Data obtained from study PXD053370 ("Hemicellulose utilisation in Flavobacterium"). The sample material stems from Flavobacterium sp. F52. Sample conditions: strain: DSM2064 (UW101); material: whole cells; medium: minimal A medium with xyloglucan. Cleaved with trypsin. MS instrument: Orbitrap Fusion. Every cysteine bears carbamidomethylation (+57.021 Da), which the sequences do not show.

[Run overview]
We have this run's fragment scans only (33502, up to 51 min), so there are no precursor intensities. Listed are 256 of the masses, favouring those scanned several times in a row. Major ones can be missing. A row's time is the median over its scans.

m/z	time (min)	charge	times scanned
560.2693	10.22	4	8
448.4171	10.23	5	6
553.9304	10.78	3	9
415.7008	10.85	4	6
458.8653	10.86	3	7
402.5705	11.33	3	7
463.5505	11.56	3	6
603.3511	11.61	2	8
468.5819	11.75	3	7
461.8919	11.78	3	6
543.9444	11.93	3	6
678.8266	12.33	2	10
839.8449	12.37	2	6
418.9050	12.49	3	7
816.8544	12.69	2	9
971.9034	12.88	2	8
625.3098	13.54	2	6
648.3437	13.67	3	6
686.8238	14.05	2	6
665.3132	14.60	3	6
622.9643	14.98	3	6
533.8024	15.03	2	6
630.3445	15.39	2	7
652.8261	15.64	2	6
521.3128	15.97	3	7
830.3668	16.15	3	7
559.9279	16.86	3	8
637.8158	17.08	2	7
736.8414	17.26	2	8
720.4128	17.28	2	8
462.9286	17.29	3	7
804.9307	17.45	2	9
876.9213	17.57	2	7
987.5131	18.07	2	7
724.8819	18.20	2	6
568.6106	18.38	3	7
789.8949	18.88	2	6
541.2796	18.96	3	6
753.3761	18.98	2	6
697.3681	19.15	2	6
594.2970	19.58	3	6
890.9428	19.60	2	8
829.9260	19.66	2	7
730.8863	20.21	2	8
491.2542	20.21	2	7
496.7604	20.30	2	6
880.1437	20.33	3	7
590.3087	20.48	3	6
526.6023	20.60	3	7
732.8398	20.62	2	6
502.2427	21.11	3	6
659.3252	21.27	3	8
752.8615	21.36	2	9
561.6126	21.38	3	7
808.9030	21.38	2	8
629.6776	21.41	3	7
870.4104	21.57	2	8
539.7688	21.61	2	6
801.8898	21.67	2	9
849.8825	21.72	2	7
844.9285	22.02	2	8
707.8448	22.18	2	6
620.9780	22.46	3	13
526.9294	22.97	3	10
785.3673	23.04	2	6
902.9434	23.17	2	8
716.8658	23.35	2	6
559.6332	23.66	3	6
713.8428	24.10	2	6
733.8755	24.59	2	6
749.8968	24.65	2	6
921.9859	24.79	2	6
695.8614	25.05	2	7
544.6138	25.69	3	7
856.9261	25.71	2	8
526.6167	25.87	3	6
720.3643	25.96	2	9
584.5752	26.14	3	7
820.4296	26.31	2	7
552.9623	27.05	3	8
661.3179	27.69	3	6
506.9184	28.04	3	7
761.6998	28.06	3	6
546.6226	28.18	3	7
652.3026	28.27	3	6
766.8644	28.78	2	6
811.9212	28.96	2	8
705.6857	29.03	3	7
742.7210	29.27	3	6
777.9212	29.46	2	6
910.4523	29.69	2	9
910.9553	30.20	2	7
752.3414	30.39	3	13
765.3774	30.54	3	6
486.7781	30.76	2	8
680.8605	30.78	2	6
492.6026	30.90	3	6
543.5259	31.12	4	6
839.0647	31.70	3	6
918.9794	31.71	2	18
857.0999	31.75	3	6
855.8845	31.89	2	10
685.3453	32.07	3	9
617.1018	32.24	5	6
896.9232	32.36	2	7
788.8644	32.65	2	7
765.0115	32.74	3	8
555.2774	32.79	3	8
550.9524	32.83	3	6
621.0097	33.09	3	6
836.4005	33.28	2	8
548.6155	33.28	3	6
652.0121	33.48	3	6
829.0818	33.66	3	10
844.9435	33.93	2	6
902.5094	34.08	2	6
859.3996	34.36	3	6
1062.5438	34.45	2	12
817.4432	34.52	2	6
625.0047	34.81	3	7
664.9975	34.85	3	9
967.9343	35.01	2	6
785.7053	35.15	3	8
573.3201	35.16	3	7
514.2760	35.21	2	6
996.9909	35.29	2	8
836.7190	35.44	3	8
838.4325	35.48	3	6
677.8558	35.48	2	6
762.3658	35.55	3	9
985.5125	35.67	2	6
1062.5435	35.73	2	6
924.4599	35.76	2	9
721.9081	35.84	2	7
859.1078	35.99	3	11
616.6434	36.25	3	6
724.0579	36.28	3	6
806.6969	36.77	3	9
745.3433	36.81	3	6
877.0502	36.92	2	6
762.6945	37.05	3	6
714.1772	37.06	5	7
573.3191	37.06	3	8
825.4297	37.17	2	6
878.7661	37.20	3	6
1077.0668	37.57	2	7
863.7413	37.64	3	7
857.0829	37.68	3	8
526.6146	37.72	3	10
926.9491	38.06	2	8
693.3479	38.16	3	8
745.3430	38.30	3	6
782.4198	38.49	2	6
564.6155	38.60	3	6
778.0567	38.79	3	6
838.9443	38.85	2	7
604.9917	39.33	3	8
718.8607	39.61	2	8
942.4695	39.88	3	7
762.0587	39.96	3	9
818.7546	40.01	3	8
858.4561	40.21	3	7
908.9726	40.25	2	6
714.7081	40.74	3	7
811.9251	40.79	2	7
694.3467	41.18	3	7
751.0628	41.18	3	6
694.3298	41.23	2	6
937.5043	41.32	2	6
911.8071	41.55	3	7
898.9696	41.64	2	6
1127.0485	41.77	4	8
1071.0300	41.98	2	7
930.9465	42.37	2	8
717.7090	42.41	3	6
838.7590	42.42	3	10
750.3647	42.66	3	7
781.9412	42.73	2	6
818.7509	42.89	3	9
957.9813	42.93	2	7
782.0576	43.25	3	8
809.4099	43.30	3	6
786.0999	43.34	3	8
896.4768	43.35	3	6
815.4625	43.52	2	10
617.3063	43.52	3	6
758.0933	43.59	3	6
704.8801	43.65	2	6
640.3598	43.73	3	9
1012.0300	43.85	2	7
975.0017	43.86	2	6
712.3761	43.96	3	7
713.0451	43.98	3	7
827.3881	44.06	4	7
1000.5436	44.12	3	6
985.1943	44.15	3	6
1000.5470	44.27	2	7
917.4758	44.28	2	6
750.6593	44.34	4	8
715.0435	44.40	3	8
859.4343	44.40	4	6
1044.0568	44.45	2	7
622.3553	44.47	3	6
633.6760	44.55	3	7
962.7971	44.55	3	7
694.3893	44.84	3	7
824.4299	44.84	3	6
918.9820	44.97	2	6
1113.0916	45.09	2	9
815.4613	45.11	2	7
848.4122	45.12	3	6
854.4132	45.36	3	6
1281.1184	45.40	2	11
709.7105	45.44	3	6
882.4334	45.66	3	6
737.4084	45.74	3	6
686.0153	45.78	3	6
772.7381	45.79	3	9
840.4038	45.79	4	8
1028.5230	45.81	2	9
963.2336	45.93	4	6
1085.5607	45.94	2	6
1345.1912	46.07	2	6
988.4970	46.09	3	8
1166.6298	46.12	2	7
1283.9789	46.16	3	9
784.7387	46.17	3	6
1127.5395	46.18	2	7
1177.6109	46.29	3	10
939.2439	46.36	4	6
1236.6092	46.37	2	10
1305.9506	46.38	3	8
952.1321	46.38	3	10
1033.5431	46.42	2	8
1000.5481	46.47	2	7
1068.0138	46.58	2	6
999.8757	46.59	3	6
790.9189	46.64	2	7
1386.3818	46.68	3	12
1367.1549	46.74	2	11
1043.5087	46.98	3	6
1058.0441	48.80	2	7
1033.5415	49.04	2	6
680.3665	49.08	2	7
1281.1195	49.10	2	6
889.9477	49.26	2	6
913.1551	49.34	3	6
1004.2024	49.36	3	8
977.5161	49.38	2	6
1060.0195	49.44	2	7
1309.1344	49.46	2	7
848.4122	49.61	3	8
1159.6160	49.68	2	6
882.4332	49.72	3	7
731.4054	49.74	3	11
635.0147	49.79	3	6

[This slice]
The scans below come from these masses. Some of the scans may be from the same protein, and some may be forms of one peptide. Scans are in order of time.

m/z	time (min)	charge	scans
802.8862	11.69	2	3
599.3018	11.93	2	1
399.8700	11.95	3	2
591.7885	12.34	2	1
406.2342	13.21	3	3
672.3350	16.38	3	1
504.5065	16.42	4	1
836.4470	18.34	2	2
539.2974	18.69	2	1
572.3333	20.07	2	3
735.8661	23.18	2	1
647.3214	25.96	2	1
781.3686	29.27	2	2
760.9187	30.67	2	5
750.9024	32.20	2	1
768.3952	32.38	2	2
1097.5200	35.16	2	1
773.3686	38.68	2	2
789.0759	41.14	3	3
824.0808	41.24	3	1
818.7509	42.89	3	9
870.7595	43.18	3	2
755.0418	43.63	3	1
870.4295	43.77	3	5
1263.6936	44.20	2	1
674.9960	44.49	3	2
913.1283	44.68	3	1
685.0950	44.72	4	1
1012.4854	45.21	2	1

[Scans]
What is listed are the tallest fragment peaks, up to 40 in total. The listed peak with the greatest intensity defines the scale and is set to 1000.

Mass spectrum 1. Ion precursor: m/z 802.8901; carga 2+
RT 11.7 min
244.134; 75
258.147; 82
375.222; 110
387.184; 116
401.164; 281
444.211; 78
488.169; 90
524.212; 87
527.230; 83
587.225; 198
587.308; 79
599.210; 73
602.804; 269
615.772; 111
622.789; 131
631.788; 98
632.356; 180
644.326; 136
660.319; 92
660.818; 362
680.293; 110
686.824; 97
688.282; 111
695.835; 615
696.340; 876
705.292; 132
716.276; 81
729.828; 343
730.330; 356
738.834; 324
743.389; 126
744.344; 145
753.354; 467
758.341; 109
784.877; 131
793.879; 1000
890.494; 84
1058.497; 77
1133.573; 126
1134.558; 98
Peaks accounted for:
y3 +LDK	375.222
y5 +EK	632.356
y9	1133.573
y10^2 +A	602.804
y11^2 +D	660.319
y12^2 +A	695.835
y13^2 +D	753.354
b4	401.164
b6 +AD	587.225
b7 +E	716.276
b11^2	615.772
b13^2 +LD	729.828
y2-H2O	244.134
y6-H2O	743.389
y12-H2O^2	686.824
y13-H2O^2	744.344
a3	258.147
precursor-H2O^2	793.879
int. EKE	387.184
y12^2+i	696.340
b13^2+i	730.330
ID: VDADADEKEEKLDK, probability 0.90

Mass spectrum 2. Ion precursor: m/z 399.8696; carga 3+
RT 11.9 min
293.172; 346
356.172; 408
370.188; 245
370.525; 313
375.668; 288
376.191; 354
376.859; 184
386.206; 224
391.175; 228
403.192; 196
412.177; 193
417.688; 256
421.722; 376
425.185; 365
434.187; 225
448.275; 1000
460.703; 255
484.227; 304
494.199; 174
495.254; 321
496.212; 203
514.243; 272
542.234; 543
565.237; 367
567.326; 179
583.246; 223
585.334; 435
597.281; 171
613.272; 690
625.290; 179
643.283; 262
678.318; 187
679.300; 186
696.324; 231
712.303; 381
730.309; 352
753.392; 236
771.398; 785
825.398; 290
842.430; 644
Peaks accounted for:
y4	448.275
y5 +H	585.334
y5^2	293.172
y7 +GE	771.398
y7^2	386.206
y8 +A	842.430
y8^2	421.722
y9^2 +F	495.254
y10^3 +H	376.191
b3 +AHF	356.172
b5 +AG	484.227
b6 +E	613.272
b7^2 +H	375.668
y5-H2O	567.326
y7-H2O	753.392
b9-H2O^2	460.703
ID: AHFAGEHTSLK, probability 0.99

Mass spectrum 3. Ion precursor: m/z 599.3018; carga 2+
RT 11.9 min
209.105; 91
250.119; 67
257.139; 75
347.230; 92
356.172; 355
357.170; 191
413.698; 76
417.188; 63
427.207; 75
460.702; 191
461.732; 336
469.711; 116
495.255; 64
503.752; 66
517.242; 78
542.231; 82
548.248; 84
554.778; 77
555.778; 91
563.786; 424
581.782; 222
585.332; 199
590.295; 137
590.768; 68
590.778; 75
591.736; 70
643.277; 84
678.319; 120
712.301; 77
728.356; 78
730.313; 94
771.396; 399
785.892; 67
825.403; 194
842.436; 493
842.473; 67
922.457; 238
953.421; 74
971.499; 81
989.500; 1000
Same neutral mass as scan 2, at another charge and at about the same time. Recurring here: that scan's b3, y5, y7, y8 and y9^2.
Peaks accounted for:
y3 +SLK	347.230
y5 +HT	585.332
y7 +GE	771.396
y8 +A	842.436
y9 +F	989.500
y9^2	495.255
y10^2 +H	563.786
b2 +AH	209.105
b3 +F	356.172
b4 +A	427.207
b9^2	469.711
y8-NH3	825.403
y9-H2O	971.499
y10-H2O^2	554.778
b8-H2O^2	417.188
b9-H2O^2	460.702
b10-H2O^2	517.242
precursor-H2O^2	590.295
ID: AHFAGEHTSLK, probability 0.99

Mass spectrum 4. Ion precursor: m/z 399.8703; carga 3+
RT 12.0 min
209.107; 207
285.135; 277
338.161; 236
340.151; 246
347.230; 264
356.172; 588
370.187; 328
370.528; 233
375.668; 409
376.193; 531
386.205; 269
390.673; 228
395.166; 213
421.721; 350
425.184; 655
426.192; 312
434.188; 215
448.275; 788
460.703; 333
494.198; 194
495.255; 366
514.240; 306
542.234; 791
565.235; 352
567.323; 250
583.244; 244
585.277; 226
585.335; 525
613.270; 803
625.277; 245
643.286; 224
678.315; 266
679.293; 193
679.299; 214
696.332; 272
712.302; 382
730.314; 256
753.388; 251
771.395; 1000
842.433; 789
The same neutral mass as scan 3, in a different charge state and at about the same time. Recurring here: that scan's b3, y3, y5, y7, y8 and y9^2.
Peaks accounted for:
y3 +SLK	347.230
y4 +T	448.275
y5 +H	585.335
y7 +GE	771.395
y7^2	386.205
y8 +A	842.433
y8^2	421.721
y9^2 +F	495.255
y10^3 +H	376.193
b3 +AHF	356.172
b6 +AGE	613.270
b7^2 +H	375.668
b8^2 +T	426.192
y5-H2O	567.323
y7-H2O	753.388
b3-H2O	338.161
b9-H2O^2	460.703
a6	585.277
int. HF	285.135
int. AGEH	395.166
ID: AHFAGEHTSLK, probability 0.99

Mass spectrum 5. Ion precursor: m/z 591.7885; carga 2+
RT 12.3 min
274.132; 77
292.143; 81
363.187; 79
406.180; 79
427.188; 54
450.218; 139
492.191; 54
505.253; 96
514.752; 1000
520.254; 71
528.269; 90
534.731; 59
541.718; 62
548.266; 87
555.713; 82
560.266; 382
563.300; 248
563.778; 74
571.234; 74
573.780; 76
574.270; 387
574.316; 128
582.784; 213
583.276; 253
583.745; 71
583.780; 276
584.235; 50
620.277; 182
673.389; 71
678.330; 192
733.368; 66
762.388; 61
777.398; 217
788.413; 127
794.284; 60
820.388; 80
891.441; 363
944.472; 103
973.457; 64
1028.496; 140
Peaks accounted for:
y3 +SEK	363.187
y4 +S	450.218
y5 +L	563.300
y6 +D	678.330
y7 +V	777.398
y8 +N	891.441
y9 +H	1028.496
y9^2	514.752
b3 +GPH	292.143
b4 +N	406.180
b5 +V	505.253
b6 +D	620.277
b7 +L	733.368
b8 +S	820.388
b3-H2O	274.132
precursor-H2O^2	582.784
precursor-NH3^2	583.276
precursor-NH3^2+i	583.780
ID: GPHNVDLSSEK, probability 0.99

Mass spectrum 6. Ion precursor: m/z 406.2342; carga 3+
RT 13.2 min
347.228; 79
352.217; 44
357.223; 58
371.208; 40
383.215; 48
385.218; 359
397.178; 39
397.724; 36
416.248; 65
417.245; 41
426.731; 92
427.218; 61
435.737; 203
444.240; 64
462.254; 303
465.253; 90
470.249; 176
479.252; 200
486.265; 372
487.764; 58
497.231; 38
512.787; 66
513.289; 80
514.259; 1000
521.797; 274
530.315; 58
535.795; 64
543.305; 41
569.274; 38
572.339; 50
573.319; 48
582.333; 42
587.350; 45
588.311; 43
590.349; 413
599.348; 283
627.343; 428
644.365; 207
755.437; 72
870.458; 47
Peaks accounted for:
y3 +SIK	347.228
y4 +D	462.254
y5 +K	590.349
y6^2 +I	352.217
b3 +RVE	385.218
b4 +E	514.259
b5 +I	627.343
b6 +K	755.437
b7 +D	870.458
b7^2	435.737
b8^2 +S	479.252
b9^2 +I	535.795
y4-H2O	444.240
y5-H2O	572.339
y5-NH3	573.319
b4-NH3	497.231
b7-H2O^2	426.731
b7-NH3^2	427.218
b8-H2O^2	470.249
a3	357.223
a4	486.265
a5	599.348
ID: RVEEIKDSIK, probability 0.99

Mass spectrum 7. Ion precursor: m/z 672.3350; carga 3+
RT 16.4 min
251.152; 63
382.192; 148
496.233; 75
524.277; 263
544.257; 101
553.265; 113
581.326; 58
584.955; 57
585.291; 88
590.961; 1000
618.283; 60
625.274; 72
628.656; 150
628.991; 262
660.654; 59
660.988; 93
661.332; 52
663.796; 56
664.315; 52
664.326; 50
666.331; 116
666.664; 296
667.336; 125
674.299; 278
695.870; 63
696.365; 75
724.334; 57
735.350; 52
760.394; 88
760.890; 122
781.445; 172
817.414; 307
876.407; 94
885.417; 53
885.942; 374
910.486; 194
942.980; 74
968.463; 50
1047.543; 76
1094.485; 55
Peaks accounted for:
y5	581.326
y7 +SI	781.445
y8 +E	910.486
y9 +H	1047.543
y9^2	524.277
y12^2 +SQK	695.870
y13^2 +E	760.394
y14^2 +N	817.414
y15^2 +H	885.942
y15^3	590.961
y16^3 +L	628.656
b3 +MLH	382.192
b4 +N	496.233
b5 +E	625.274
b8 +SQK	968.463
b9^2 +H	553.265
b15^2	885.417
b9-H2O^2	544.257
b15-H2O^2	876.407
precursor-H2O^3	666.331
precursor-NH3^3	666.664
int. LH	251.152
y16^3+i	628.991
y13^2+i	760.890
ID: MLHNESQKHESIFTSVK, probability 0.99

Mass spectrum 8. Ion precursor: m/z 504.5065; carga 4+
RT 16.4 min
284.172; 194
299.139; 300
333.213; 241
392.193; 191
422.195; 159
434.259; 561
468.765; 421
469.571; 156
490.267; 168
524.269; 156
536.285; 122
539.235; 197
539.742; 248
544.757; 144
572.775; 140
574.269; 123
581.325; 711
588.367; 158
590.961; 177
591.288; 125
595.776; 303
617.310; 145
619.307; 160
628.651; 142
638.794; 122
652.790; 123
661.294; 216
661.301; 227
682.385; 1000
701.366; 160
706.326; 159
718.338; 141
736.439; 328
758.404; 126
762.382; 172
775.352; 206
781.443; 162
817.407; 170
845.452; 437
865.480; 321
Same neutral mass as scan 7, at another charge and at about the same time. Shared peaks include that scan's y5, y7, y9^2, y14^2, y15^3 and y16^3.
Peaks accounted for:
y3 +SVK	333.213
y4 +T	434.259
y5 +F	581.325
y7 +SI	781.443
y9^2 +HE	524.269
y14^2	817.407
y15^3 +H	590.961
y16^3 +L	628.651
b11^2	661.301
b11-NH3^2	652.790
ID: MLHNESQKHESIFTSVK, probability 0.99

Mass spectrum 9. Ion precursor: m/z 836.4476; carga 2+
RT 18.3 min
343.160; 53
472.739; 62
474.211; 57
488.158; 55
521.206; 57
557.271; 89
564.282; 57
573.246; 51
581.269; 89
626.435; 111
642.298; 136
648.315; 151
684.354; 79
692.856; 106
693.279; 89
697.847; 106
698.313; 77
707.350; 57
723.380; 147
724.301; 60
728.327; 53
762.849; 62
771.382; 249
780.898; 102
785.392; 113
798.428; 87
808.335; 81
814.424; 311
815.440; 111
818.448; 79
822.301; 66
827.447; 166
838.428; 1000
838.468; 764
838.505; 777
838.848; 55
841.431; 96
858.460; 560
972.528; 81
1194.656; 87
Peaks accounted for:
y8	858.460
b5	573.246
b7 +KI	814.424
y8-NH3	841.431
y14-NH3^2	771.382
b12-H2O^2	648.315
b13-H2O^2	697.847
precursor-H2O^2	827.447
ID: INSEEKIPSNNSVIK, probability 0.60; or other, probability 0.40

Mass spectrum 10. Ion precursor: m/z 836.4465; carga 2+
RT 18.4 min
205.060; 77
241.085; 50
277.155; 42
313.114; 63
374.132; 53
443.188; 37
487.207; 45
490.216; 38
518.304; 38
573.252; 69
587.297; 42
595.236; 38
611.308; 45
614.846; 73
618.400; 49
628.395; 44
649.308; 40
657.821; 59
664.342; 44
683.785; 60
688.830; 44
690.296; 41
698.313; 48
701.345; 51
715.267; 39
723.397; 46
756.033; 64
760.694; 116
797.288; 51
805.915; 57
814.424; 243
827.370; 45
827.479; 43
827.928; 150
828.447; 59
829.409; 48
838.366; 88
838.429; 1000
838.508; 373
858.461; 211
Peaks accounted for:
y8	858.461
y11^2 +EKI	614.846
b5	573.252
b6 +K	701.345
b7 +I	814.424
precursor-NH3^2	827.928
ID: INSEEKIPSNNSVIK, probability 0.90

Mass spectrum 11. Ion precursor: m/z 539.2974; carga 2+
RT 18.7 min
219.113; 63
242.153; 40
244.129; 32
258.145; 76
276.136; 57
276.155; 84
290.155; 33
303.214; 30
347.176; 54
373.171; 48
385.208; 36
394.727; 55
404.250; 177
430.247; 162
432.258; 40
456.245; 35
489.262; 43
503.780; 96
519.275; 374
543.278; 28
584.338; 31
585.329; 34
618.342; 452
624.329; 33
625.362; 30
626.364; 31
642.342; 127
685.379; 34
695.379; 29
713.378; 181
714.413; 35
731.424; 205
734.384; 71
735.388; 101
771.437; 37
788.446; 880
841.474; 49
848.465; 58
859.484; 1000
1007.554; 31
Peaks accounted for:
y2 +EK	276.155
y3 +K	404.250
y4 +D	519.275
y5 +V	618.342
y6 +L	731.424
y7 +G	788.446
y7^2	394.727
y8 +A	859.484
y8^2	430.247
y9^2 +F	503.780
b2 +AF	219.113
y2-H2O	258.145
y8-H2O	841.474
int. DK	244.129
int. DKE	373.171
int. GLVD	385.208
ID: AFAGLVDKEK, probability 0.99

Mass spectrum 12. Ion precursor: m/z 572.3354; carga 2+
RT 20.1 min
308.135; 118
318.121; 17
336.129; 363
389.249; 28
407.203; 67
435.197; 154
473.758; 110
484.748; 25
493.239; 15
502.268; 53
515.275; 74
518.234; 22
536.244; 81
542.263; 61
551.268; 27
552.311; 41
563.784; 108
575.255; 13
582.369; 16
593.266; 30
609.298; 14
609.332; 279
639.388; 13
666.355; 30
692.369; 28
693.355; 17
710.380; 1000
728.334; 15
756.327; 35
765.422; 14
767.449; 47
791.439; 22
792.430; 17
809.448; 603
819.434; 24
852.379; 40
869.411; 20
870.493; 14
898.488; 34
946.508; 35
Peaks accounted for:
b5	582.369
b6 +G	639.388
b7 +Q	767.449
b8 +M	898.488
a8	870.493
ID: RNVVLGQMVK, probability 0.90

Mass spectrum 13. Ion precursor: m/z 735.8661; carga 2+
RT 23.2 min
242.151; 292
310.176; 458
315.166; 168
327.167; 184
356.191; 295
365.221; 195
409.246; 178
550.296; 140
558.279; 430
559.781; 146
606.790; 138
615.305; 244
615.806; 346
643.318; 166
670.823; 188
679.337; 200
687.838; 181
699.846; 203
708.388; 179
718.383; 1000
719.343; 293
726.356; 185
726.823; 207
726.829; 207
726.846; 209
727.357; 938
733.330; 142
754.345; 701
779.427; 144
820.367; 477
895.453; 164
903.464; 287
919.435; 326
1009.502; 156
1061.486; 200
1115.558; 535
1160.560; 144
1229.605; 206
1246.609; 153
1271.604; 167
Peaks accounted for:
y6	733.330
y7 +S	820.367
y8 +V	919.435
y10 +PV	1115.558
y10^2	558.279
y11 +N	1229.605
y11^2	615.305
y12^2 +Q	679.337
b2 +IQ	242.151
b3 +N	356.191
y11-NH3^2	606.790
y12-NH3^2	670.823
precursor-NH3^2	727.357
y11^2+i	615.806
ID: IQNPVVSNEDLDK, probability 0.90
Probable co-eluting peptide: AKDFNDAGELVYK (2+), giving y2 310.176, b3 315.166, y3 409.246, y6 708.388, y7 779.427, b10 1061.486, b11 1160.560

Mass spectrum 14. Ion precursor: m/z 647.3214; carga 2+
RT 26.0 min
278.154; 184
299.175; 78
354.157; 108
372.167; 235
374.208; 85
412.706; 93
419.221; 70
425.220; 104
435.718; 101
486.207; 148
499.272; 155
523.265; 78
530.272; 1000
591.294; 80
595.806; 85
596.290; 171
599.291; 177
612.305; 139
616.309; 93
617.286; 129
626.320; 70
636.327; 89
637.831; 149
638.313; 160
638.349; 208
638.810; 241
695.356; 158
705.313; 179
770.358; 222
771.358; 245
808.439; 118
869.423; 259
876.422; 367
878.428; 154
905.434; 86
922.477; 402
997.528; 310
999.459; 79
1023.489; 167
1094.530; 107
Peaks accounted for:
y2 +MK	278.154
y3 +F	425.220
y6 +GNV	695.356
y7 +L	808.439
y8 +N	922.477
y9^2 +H	530.272
b3 +AYH	372.167
b4 +N	486.207
b5 +L	599.291
b7 +GN	770.358
b8 +V	869.423
b3-H2O	354.157
b9-NH3	999.459
precursor-H2O^2	638.313
precursor-NH3^2	638.810
ID: AYHNLGNVFMK, probability 0.99

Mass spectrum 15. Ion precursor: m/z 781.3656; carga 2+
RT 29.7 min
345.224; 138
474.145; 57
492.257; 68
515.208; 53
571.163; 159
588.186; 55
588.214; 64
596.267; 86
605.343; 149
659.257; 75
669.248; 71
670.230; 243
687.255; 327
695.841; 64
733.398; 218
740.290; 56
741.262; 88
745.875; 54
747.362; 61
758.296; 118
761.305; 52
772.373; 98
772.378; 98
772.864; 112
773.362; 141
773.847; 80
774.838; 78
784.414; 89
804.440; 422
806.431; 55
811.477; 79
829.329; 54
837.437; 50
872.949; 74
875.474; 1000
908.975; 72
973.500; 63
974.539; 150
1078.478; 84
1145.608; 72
Peaks accounted for:
y3 +GIR	345.224
y4 +M(ox)	492.257
y5 +L	605.343
y6 +Q	733.398
y7 +A	804.440
y8 +A	875.474
y9 +V	974.539
y11 +GN	1145.608
b5	474.145
b6 +N	588.186
b7 +V	687.255
b8 +A	758.296
b9 +A	829.329
y8-CH4SO	811.477
b6-NH3	571.163
b7-H2O	669.248
b7-NH3	670.230
b8-H2O	740.290
b8-NH3	741.262
a7	659.257
ID: GDDEGNVAAQLM(ox)GIR, probability 0.99

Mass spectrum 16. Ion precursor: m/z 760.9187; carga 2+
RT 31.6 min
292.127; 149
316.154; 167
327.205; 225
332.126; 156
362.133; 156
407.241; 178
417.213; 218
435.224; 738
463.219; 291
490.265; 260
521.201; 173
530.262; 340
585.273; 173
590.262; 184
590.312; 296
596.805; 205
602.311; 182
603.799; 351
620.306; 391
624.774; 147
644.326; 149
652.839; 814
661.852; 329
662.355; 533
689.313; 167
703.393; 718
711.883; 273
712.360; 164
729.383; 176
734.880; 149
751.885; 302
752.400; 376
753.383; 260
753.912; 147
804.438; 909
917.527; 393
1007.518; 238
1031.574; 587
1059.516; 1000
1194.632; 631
Peaks accounted for:
y5	590.312
y6 +L	703.393
y7 +T	804.438
y8 +L	917.527
y9 +N	1031.574
y10 +Y	1194.632
y11^2 +Q	661.852
b3 +VVQ	327.205
b4 +Y	490.265
y11-H2O^2	652.839
precursor-NH3^2	752.400
int. QY	292.127
y11^2+i	662.355
ID: VVQYNLTLTNVEK, probability 0.99

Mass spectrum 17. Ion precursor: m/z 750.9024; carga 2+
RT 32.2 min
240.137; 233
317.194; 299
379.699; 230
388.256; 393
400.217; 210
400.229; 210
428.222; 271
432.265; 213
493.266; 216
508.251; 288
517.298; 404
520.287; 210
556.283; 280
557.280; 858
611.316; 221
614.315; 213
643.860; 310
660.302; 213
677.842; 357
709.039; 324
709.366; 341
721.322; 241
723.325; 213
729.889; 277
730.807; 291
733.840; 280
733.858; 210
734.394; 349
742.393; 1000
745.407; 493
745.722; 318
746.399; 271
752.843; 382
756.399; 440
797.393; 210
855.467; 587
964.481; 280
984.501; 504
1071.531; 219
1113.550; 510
Peaks accounted for:
y3 +LQK	388.256
y4 +E	517.298
y6 +VE	745.407
b4	428.222
b5 +Q	556.283
b7 +SI	756.399
b8 +V	855.467
b9 +E	984.501
b10 +E	1113.550
b10^2	557.280
b12^2 +LQ	677.842
a4	400.229
precursor-NH3^2	742.393
ID: GRDVQSIVEELQK, probability 0.99

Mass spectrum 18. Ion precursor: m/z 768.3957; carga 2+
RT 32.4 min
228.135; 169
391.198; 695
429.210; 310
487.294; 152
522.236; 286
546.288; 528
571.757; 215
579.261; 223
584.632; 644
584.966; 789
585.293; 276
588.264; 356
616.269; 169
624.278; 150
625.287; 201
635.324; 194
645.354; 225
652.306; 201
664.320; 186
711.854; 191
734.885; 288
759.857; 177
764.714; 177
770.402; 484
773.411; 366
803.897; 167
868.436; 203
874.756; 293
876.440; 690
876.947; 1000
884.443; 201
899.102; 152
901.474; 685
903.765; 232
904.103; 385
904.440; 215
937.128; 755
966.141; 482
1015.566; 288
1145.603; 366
Peaks accounted for:
y5	546.288
y6 +V	645.354
y7 +Q	773.411
y8 +Q	901.474
y10 +MI	1145.603
y12^2 +NY	711.854
b2 +LN	228.135
b3 +Y	391.198
b4 +M	522.236
b5 +I	635.324
y8-NH3	884.443
ID: LNYMIQQVGDINK, probability 0.99

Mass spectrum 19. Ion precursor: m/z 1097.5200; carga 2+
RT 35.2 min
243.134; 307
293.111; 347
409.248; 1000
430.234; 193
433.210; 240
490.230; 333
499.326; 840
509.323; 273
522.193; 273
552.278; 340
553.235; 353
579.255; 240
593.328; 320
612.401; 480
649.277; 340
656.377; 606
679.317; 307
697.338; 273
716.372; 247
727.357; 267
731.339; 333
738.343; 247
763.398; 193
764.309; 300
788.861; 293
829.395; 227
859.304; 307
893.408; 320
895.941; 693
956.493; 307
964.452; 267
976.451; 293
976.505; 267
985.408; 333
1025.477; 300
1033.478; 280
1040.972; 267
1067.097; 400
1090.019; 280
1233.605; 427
Peaks accounted for:
y3 +YVK	409.248
y16^2	976.451
y17^2 +E	1040.972
b2 +IE	243.134
b5 +YDQ	649.277
b6 +D	764.309
b15^2	893.408
int. ADFV	433.210
ID: IEYDQDKAFENADFVYVK, probability 0.90

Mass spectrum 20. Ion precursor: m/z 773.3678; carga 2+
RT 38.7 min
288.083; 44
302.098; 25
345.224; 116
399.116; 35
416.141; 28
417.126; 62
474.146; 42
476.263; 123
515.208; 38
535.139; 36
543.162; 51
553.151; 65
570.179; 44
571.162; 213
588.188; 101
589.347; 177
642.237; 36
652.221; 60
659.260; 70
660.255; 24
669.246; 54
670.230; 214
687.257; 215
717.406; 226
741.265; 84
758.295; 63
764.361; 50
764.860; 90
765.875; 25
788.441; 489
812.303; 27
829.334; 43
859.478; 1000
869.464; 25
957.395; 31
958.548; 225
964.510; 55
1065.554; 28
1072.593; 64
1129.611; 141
Against scan 15, the neutral mass is about 16.00 Da lighter. Shared peaks include that scan's b5, b6, b7, b8, b9 and y3. Shifted by that mass: scan 15's y4 to 476.263, y5 to 589.347, y6 to 717.406, y7 to 788.441, y8 to 859.478.
Peaks accounted for:
y3 +GIR	345.224
y4 +M	476.263
y5 +L	589.347
y6 +Q	717.406
y7 +A	788.441
y8 +A	859.478
y9 +V	958.548
y10 +N	1072.593
y11 +G	1129.611
b3 +GDD	288.083
b4 +E	417.126
b5 +G	474.146
b6 +N	588.188
b7 +V	687.257
b8 +A	758.295
b9 +A	829.334
b10 +Q	957.395
b4-H2O	399.116
b6-H2O	570.179
b6-NH3	571.162
b7-H2O	669.246
b7-NH3	670.230
b8-NH3	741.265
b9-NH3	812.303
a7	659.260
precursor-H2O^2	764.361
precursor-NH3^2	764.860
int. DEG	302.098
int. DEGN	416.141
ID: GDDEGNVAAQLMGIR, probability 0.99

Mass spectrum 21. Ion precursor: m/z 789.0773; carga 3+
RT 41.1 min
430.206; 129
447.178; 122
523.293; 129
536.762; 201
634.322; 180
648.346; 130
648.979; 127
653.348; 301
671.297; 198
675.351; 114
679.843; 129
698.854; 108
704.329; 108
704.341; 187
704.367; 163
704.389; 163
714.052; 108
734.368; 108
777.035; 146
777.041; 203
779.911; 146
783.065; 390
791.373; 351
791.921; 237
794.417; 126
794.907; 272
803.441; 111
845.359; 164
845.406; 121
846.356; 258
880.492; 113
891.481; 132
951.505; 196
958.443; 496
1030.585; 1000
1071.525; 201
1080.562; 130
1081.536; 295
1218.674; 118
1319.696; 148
Peaks accounted for:
y5	653.348
y8 +ANL	951.505
y9 +E	1080.562
y12^2 +ILT	704.389
b6	671.297
b8 +SS	845.359
b9 +L	958.443
b10 +I	1071.525
b12-H2O^2	634.322
b13-H2O^2	698.854
b14-H2O^2	734.368
precursor-H2O^3	783.065
ID: KTNPDDSSLILTEANLYLETK, probability 0.90

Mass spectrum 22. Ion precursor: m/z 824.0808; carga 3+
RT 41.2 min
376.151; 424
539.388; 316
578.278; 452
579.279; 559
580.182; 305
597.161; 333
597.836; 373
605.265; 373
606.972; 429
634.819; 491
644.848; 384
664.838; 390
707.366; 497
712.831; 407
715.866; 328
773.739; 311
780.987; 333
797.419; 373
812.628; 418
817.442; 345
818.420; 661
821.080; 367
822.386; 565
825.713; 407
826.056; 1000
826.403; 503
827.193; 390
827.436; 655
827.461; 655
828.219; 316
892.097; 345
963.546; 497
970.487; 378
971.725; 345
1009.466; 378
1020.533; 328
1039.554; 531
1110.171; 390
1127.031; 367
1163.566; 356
Peaks accounted for:
y7	797.419
y10^2 +N(deam)GW	578.278
y11^2 +I	634.819
y14^2 +PDY	822.386
b9	827.461
b11 +PD	1039.554
b14^2 +YIN(deam)	715.866
int. PDY	376.151
ID: KEAGVTAGLPDYIN(deam)GWGFM(ox)VVTK, probability 0.65; or other, probability 0.35

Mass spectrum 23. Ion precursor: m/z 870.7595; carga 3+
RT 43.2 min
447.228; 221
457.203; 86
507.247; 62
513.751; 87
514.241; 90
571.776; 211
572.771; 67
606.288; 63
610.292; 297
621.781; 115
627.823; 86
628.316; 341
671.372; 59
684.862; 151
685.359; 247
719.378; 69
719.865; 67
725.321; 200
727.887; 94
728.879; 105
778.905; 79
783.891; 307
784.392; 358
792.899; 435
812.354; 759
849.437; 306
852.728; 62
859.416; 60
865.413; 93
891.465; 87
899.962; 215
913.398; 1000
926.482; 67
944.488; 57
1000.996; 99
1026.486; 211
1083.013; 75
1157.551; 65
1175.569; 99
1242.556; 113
Peaks accounted for:
y4	447.228
y5 +Y	610.292
y6 +D	725.321
y7 +S	812.354
y8 +T	913.398
y8^2	457.203
y9 +I	1026.486
y9^2	513.751
y11 +SE	1242.556
y11^2	621.781
b8^2	507.247
b9^2 +E	571.776
b10^2 +I	628.316
b11^2 +L	684.862
b13^2 +SE	792.899
b14^2 +I	849.437
b15^2 +T	899.962
b17^2 +SD	1000.996
b12-H2O^2	719.378
b12-NH3^2	719.865
b13-H2O^2	783.891
b13-NH3^2	784.392
b11^2+i	685.359
ID: WILDRN(deam)DVEILSEITSDYGQSR, probability 0.85; or other, probability 0.15

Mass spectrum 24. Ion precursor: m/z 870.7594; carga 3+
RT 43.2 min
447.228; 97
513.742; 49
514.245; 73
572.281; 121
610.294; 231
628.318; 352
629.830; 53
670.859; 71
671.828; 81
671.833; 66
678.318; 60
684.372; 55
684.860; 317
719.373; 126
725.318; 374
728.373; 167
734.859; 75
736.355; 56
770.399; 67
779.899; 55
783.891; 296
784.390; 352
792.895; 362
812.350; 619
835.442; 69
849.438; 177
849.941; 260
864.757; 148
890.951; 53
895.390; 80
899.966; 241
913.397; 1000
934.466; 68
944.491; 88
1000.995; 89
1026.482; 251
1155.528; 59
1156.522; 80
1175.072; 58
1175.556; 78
The same precursor as scan 23 and at about the same time. Recurring here: scan 23's b17^2, y4, y5, y6, y7, y8, y9 and y9^2.
Peaks accounted for:
y4	447.228
y5 +Y	610.294
y6 +D	725.318
y7 +S	812.350
y8 +T	913.397
y9 +I	1026.482
y9^2	513.742
y10 +E	1155.528
y12^2 +LS	678.318
y13^2 +I	734.859
b5	684.372
b10^2	628.318
b11^2 +L	684.860
b12^2 +S	728.373
b13^2 +E	792.895
b14^2 +I	849.438
b15^2 +T	899.966
b17^2 +SD	1000.995
b20^2 +YGQ	1175.072
y8-H2O	895.390
b12-H2O^2	719.373
b13-H2O^2	783.891
b13-NH3^2	784.390
b15-H2O^2	890.951
b16-H2O^2	934.466
precursor-H2O^3	864.757
b14^2+i	849.941
y10+i	1156.522
ID: WILDRN(deam)DVEILSEITSDYGQSR, probability 0.85; or other, probability 0.15

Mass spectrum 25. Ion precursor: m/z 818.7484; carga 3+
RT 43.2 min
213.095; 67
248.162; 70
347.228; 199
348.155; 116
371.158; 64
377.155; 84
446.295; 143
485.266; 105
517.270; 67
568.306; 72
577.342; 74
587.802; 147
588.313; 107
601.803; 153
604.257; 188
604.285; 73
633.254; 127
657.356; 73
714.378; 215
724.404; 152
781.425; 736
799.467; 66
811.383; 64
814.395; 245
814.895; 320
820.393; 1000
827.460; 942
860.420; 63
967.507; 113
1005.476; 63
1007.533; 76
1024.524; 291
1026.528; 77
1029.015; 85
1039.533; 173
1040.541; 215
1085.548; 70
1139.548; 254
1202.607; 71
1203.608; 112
Peaks accounted for:
y2 +TK	248.162
y3 +V	347.228
y4 +V	446.295
y5 +M	577.342
y6 +F	724.404
y7 +G	781.425
y8 +W	967.507
y9 +G	1024.524
y10 +N(deam)	1139.548
y14^2	814.395
b5	485.266
b7 +TA	657.356
b8 +G	714.378
b9 +L	827.460
b11 +PD	1039.533
b12 +Y	1202.607
b12^2	601.803
b6-H2O	568.306
a9	799.467
int. PDYIN(deam)	604.257
y14^2+i	814.895
b11+i	1040.541
ID: KEAGVTAGLPDYIN(deam)GWGFMVVTK, probability 0.99

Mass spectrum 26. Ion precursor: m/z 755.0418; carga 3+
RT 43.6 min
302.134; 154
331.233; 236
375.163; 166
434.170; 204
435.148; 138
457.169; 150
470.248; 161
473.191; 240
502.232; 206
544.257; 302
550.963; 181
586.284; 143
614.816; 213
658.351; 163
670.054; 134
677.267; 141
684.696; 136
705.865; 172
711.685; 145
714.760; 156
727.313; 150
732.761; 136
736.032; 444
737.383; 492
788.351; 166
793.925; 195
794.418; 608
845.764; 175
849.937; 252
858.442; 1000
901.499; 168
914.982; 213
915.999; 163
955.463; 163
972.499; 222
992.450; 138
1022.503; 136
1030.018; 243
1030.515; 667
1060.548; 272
Peaks accounted for: nothing assigned
ID: unknown

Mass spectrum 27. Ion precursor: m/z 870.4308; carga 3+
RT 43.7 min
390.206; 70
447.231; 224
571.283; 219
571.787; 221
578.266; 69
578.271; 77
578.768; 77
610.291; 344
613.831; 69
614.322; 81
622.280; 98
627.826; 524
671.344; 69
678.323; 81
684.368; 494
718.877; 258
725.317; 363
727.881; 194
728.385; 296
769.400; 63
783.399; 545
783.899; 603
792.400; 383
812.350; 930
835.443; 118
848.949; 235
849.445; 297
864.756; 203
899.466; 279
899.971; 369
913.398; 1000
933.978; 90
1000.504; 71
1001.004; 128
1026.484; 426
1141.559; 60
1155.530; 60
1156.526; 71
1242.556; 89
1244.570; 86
Against scan 24, the neutral mass is about 0.99 Da lighter. Recurring here: scan 24's y4, y5, y6, y7, y8, y9, y10 and y12^2. Moved by the same mass, divided by the ion's charge: that scan's b10^2 to 627.826, b11^2 to 684.368, b12^2 to 727.881, b13^2 to 792.400, b14^2 to 848.949.
Peaks accounted for:
y3 +QSR	390.206
y4 +G	447.231
y5 +Y	610.291
y6 +D	725.317
y7 +S	812.350
y8 +T	913.398
y9 +I	1026.484
y10 +E	1155.530
y10^2	578.266
y11 +S	1242.556
y12^2 +L	678.323
b9	1141.559
b9^2	571.283
b10^2 +I	627.826
b11^2 +L	684.368
b12^2 +S	727.881
b13^2 +E	792.400
b14^2 +I	848.949
b15^2 +T	899.466
b17^2 +SD	1000.504
b12-H2O^2	718.877
b13-H2O^2	783.399
b13-NH3^2	783.899
b16-H2O^2	933.978
precursor-NH3^3	864.756
b9^2+i	571.787
y10^2+i	578.768
b12^2+i	728.385
b14^2+i	849.445
b15^2+i	899.971
b17^2+i	1001.004
y10+i	1156.526
ID: WILDRNDVEILSEITSDYGQSR, probability 0.99

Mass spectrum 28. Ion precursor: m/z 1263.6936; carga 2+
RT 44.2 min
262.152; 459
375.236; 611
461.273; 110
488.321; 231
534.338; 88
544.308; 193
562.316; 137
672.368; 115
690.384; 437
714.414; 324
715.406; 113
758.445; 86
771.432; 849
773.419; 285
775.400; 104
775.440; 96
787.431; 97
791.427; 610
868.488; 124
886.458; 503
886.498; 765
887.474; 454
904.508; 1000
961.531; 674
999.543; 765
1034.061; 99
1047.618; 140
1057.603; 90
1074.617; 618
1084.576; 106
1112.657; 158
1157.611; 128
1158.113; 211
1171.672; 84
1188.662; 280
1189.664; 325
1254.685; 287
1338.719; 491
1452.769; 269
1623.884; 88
Peaks accounted for:
y2 +SR	262.152
y3 +I	375.236
y4 +I	488.321
y6 +PE	714.414
y7 +G	771.432
y8 +D	886.458
y9 +L	999.543
y12 +PEI	1338.719
y13 +N	1452.769
y16^2 +LGL	868.488
y21^2	1157.611
b4	461.273
b5 +T	562.316
b6 +Q	690.384
b7 +T	791.427
b8 +L	904.508
b9 +G	961.531
b10 +L	1074.617
b11 +N	1188.662
b5-H2O	544.308
b6-H2O	672.368
b7-H2O	773.419
b8-H2O	886.498
b8-NH3	887.474
b10-NH3	1057.603
b15-NH3	1623.884
precursor-H2O^2	1254.685
y21^2+i	1158.113
b11+i	1189.664
ID: VLFTTQTLGLNPEILDGPEIISR, probability 0.99

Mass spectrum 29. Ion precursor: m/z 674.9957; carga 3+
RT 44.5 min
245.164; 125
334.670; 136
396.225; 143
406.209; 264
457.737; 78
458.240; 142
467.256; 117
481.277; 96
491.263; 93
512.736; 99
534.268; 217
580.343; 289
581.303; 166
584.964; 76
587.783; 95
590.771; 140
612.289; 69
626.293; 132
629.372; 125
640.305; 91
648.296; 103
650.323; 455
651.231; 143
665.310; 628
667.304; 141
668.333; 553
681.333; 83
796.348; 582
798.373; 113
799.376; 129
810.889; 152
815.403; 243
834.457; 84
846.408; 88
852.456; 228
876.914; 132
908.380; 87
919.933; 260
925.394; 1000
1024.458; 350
Peaks accounted for:
y3 +MQK	406.209
y4 +Q	534.268
y5 +M	665.310
y6 +M	796.348
y7 +E	925.394
y8 +V	1024.458
y8^2	512.736
y16^2	919.933
b5	481.277
b6 +V	580.343
b9 +ANS	852.456
y14-H2O^2	798.373
b9-H2O	834.457
int. PQAV	396.225
int. PQAVAN	581.303
ID: ALPQAVANSFVEMMQMQK, probability 0.99

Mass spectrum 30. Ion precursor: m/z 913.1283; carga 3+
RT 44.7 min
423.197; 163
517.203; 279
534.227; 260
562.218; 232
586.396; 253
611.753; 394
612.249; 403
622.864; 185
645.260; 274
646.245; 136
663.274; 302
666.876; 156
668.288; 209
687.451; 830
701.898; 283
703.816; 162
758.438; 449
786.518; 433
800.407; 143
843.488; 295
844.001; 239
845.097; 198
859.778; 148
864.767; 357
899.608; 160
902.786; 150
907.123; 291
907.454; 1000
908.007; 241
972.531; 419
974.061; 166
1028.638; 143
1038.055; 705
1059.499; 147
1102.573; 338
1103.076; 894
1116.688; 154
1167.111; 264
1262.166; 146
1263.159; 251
Peaks accounted for:
y5	586.396
y6 +T	687.451
y7 +V	786.518
y8 +L	899.608
y9 +E	1028.638
y11^2 +ES	622.864
y13^2 +AS	701.898
y14^2 +L	758.438
y16^2 +AV	843.488
y17^2 +E	908.007
y18^2 +E	972.531
y19^2 +M	1038.055
y20^2 +E	1102.573
y23^3 +SNQ	845.097
b5	534.227
b6 +E	663.274
b5-NH3	517.203
b6-H2O	645.260
b6-NH3	646.245
precursor-H2O^3	907.123
precursor-NH3^3	907.454
ID: FGSNQEMEEAVLASESELVTVALKR, probability 0.99

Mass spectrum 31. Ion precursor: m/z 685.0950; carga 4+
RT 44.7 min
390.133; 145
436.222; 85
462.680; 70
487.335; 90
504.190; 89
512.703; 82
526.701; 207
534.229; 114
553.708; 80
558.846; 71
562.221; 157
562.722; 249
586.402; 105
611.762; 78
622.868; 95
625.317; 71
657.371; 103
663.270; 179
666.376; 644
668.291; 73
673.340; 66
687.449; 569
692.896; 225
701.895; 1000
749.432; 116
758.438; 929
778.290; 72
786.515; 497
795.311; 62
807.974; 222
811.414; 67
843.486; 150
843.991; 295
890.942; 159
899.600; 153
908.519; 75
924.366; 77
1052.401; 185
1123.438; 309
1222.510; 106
Same neutral mass as scan 30, in a different charge state and at about the same time. The peaks in common include scan 30's y5, y6, y7, y8, y11^2, y13^2, y14^2 and y16^2.
Peaks accounted for:
y4	487.335
y5 +V	586.402
y6 +T	687.449
y7 +V	786.515
y8 +L	899.600
y11^2 +ESE	622.868
y12^2 +S	666.376
y13^2 +A	701.895
y14^2 +L	758.438
y15^2 +V	807.974
y16^2 +A	843.486
b5	534.229
b6 +E	663.270
b9 +MEE	1052.401
b10 +A	1123.438
b11 +V	1222.510
y12-H2O^2	657.371
y13-H2O^2	692.896
y14-H2O^2	749.432
int. EME	390.133
y16^2+i	843.991
ID: FGSNQEMEEAVLASESELVTVALKR, probability 0.99

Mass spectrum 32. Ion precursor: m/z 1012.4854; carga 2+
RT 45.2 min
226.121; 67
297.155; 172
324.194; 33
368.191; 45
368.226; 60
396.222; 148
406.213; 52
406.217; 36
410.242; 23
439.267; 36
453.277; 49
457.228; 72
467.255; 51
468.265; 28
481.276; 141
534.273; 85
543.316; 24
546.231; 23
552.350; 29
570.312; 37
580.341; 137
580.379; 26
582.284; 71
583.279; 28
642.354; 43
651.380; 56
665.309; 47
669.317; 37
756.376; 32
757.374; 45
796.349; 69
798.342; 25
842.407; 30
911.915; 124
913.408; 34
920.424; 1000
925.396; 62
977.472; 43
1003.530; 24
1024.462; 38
Against scan 29, the neutral mass is about 0.99 Da heavier. Shared peaks include that scan's b5, b6, y3, y4, y5, y6, y7 and y8. Moved by the same mass, divided by the ion's charge: that scan's y16^2 to 920.424.
Peaks accounted for:
y3 +MQK	406.213
y4 +Q	534.273
y5 +M	665.309
y6 +M	796.349
y7 +E	925.396
y8 +V	1024.462
y16^2	920.424
b4	410.242
b5 +A	481.276
b6 +V	580.341
b7 +A	651.380
y16-NH3^2	911.915
a6	552.350
int. PQA	297.155
int. PQAV	396.222
int. PQAVAN(deam)	582.284
ID: ALPQAVAN(deam)SFVEMMQMQK, probability 0.90

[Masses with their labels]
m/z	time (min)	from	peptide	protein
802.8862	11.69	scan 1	VDADADEKEEKLDK	-
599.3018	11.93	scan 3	AHFAGEHTSLK	-
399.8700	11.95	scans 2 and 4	AHFAGEHTSLK	-
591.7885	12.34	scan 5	GPHNVDLSSEK	-
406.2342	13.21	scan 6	RVEEIKDSIK	-
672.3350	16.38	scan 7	MLHNESQKHESIFTSVK	-
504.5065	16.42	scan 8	MLHNESQKHESIFTSVK	-
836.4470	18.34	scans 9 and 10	INSEEKIPSNNSVIK	-
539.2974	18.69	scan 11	AFAGLVDKEK	argF'
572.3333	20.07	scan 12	RNVVLGQMVK	-
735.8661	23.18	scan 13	IQNPVVSNEDLDK	-
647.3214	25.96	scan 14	AYHNLGNVFMK	-
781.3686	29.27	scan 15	GDDEGNVAAQLM(ox)GIR	-
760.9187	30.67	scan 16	VVQYNLTLTNVEK	-
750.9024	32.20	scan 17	GRDVQSIVEELQK	-
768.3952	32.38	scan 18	LNYMIQQVGDINK	-
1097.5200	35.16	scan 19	IEYDQDKAFENADFVYVK	argF' (or a close relative)
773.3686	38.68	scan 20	GDDEGNVAAQLMGIR	-
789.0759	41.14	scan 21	KTNPDDSSLILTEANLYLETK	-
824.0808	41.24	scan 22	KEAGVTAGLPDYIN(deam)GWGFM(ox)VVTK (uncertain)	-
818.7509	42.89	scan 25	KEAGVTAGLPDYIN(deam)GWGFMVVTK	-
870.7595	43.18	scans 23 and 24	WILDRN(deam)DVEILSEITSDYGQSR	-
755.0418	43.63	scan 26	unknown	-
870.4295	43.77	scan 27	WILDRNDVEILSEITSDYGQSR	-
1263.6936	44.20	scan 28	VLFTTQTLGLNPEILDGPEIISR	-
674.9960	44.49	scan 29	ALPQAVANSFVEMMQMQK	argF'
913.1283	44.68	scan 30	FGSNQEMEEAVLASESELVTVALKR	-
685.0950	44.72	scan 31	FGSNQEMEEAVLASESELVTVALKR	-
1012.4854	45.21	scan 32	ALPQAVAN(deam)SFVEMMQMQK	argF'

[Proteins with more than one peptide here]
- Scans 11, 19, 29 and 32: 3 peptides of N-succinylornithine carbamoyltransferase (argF', A0AAC9GKB0, Flavobacterium anhuiense). These scans cover residues 110-119, 180-197 and 221-238 of its 317 residues. 1 of the peptides could also come from a close relative.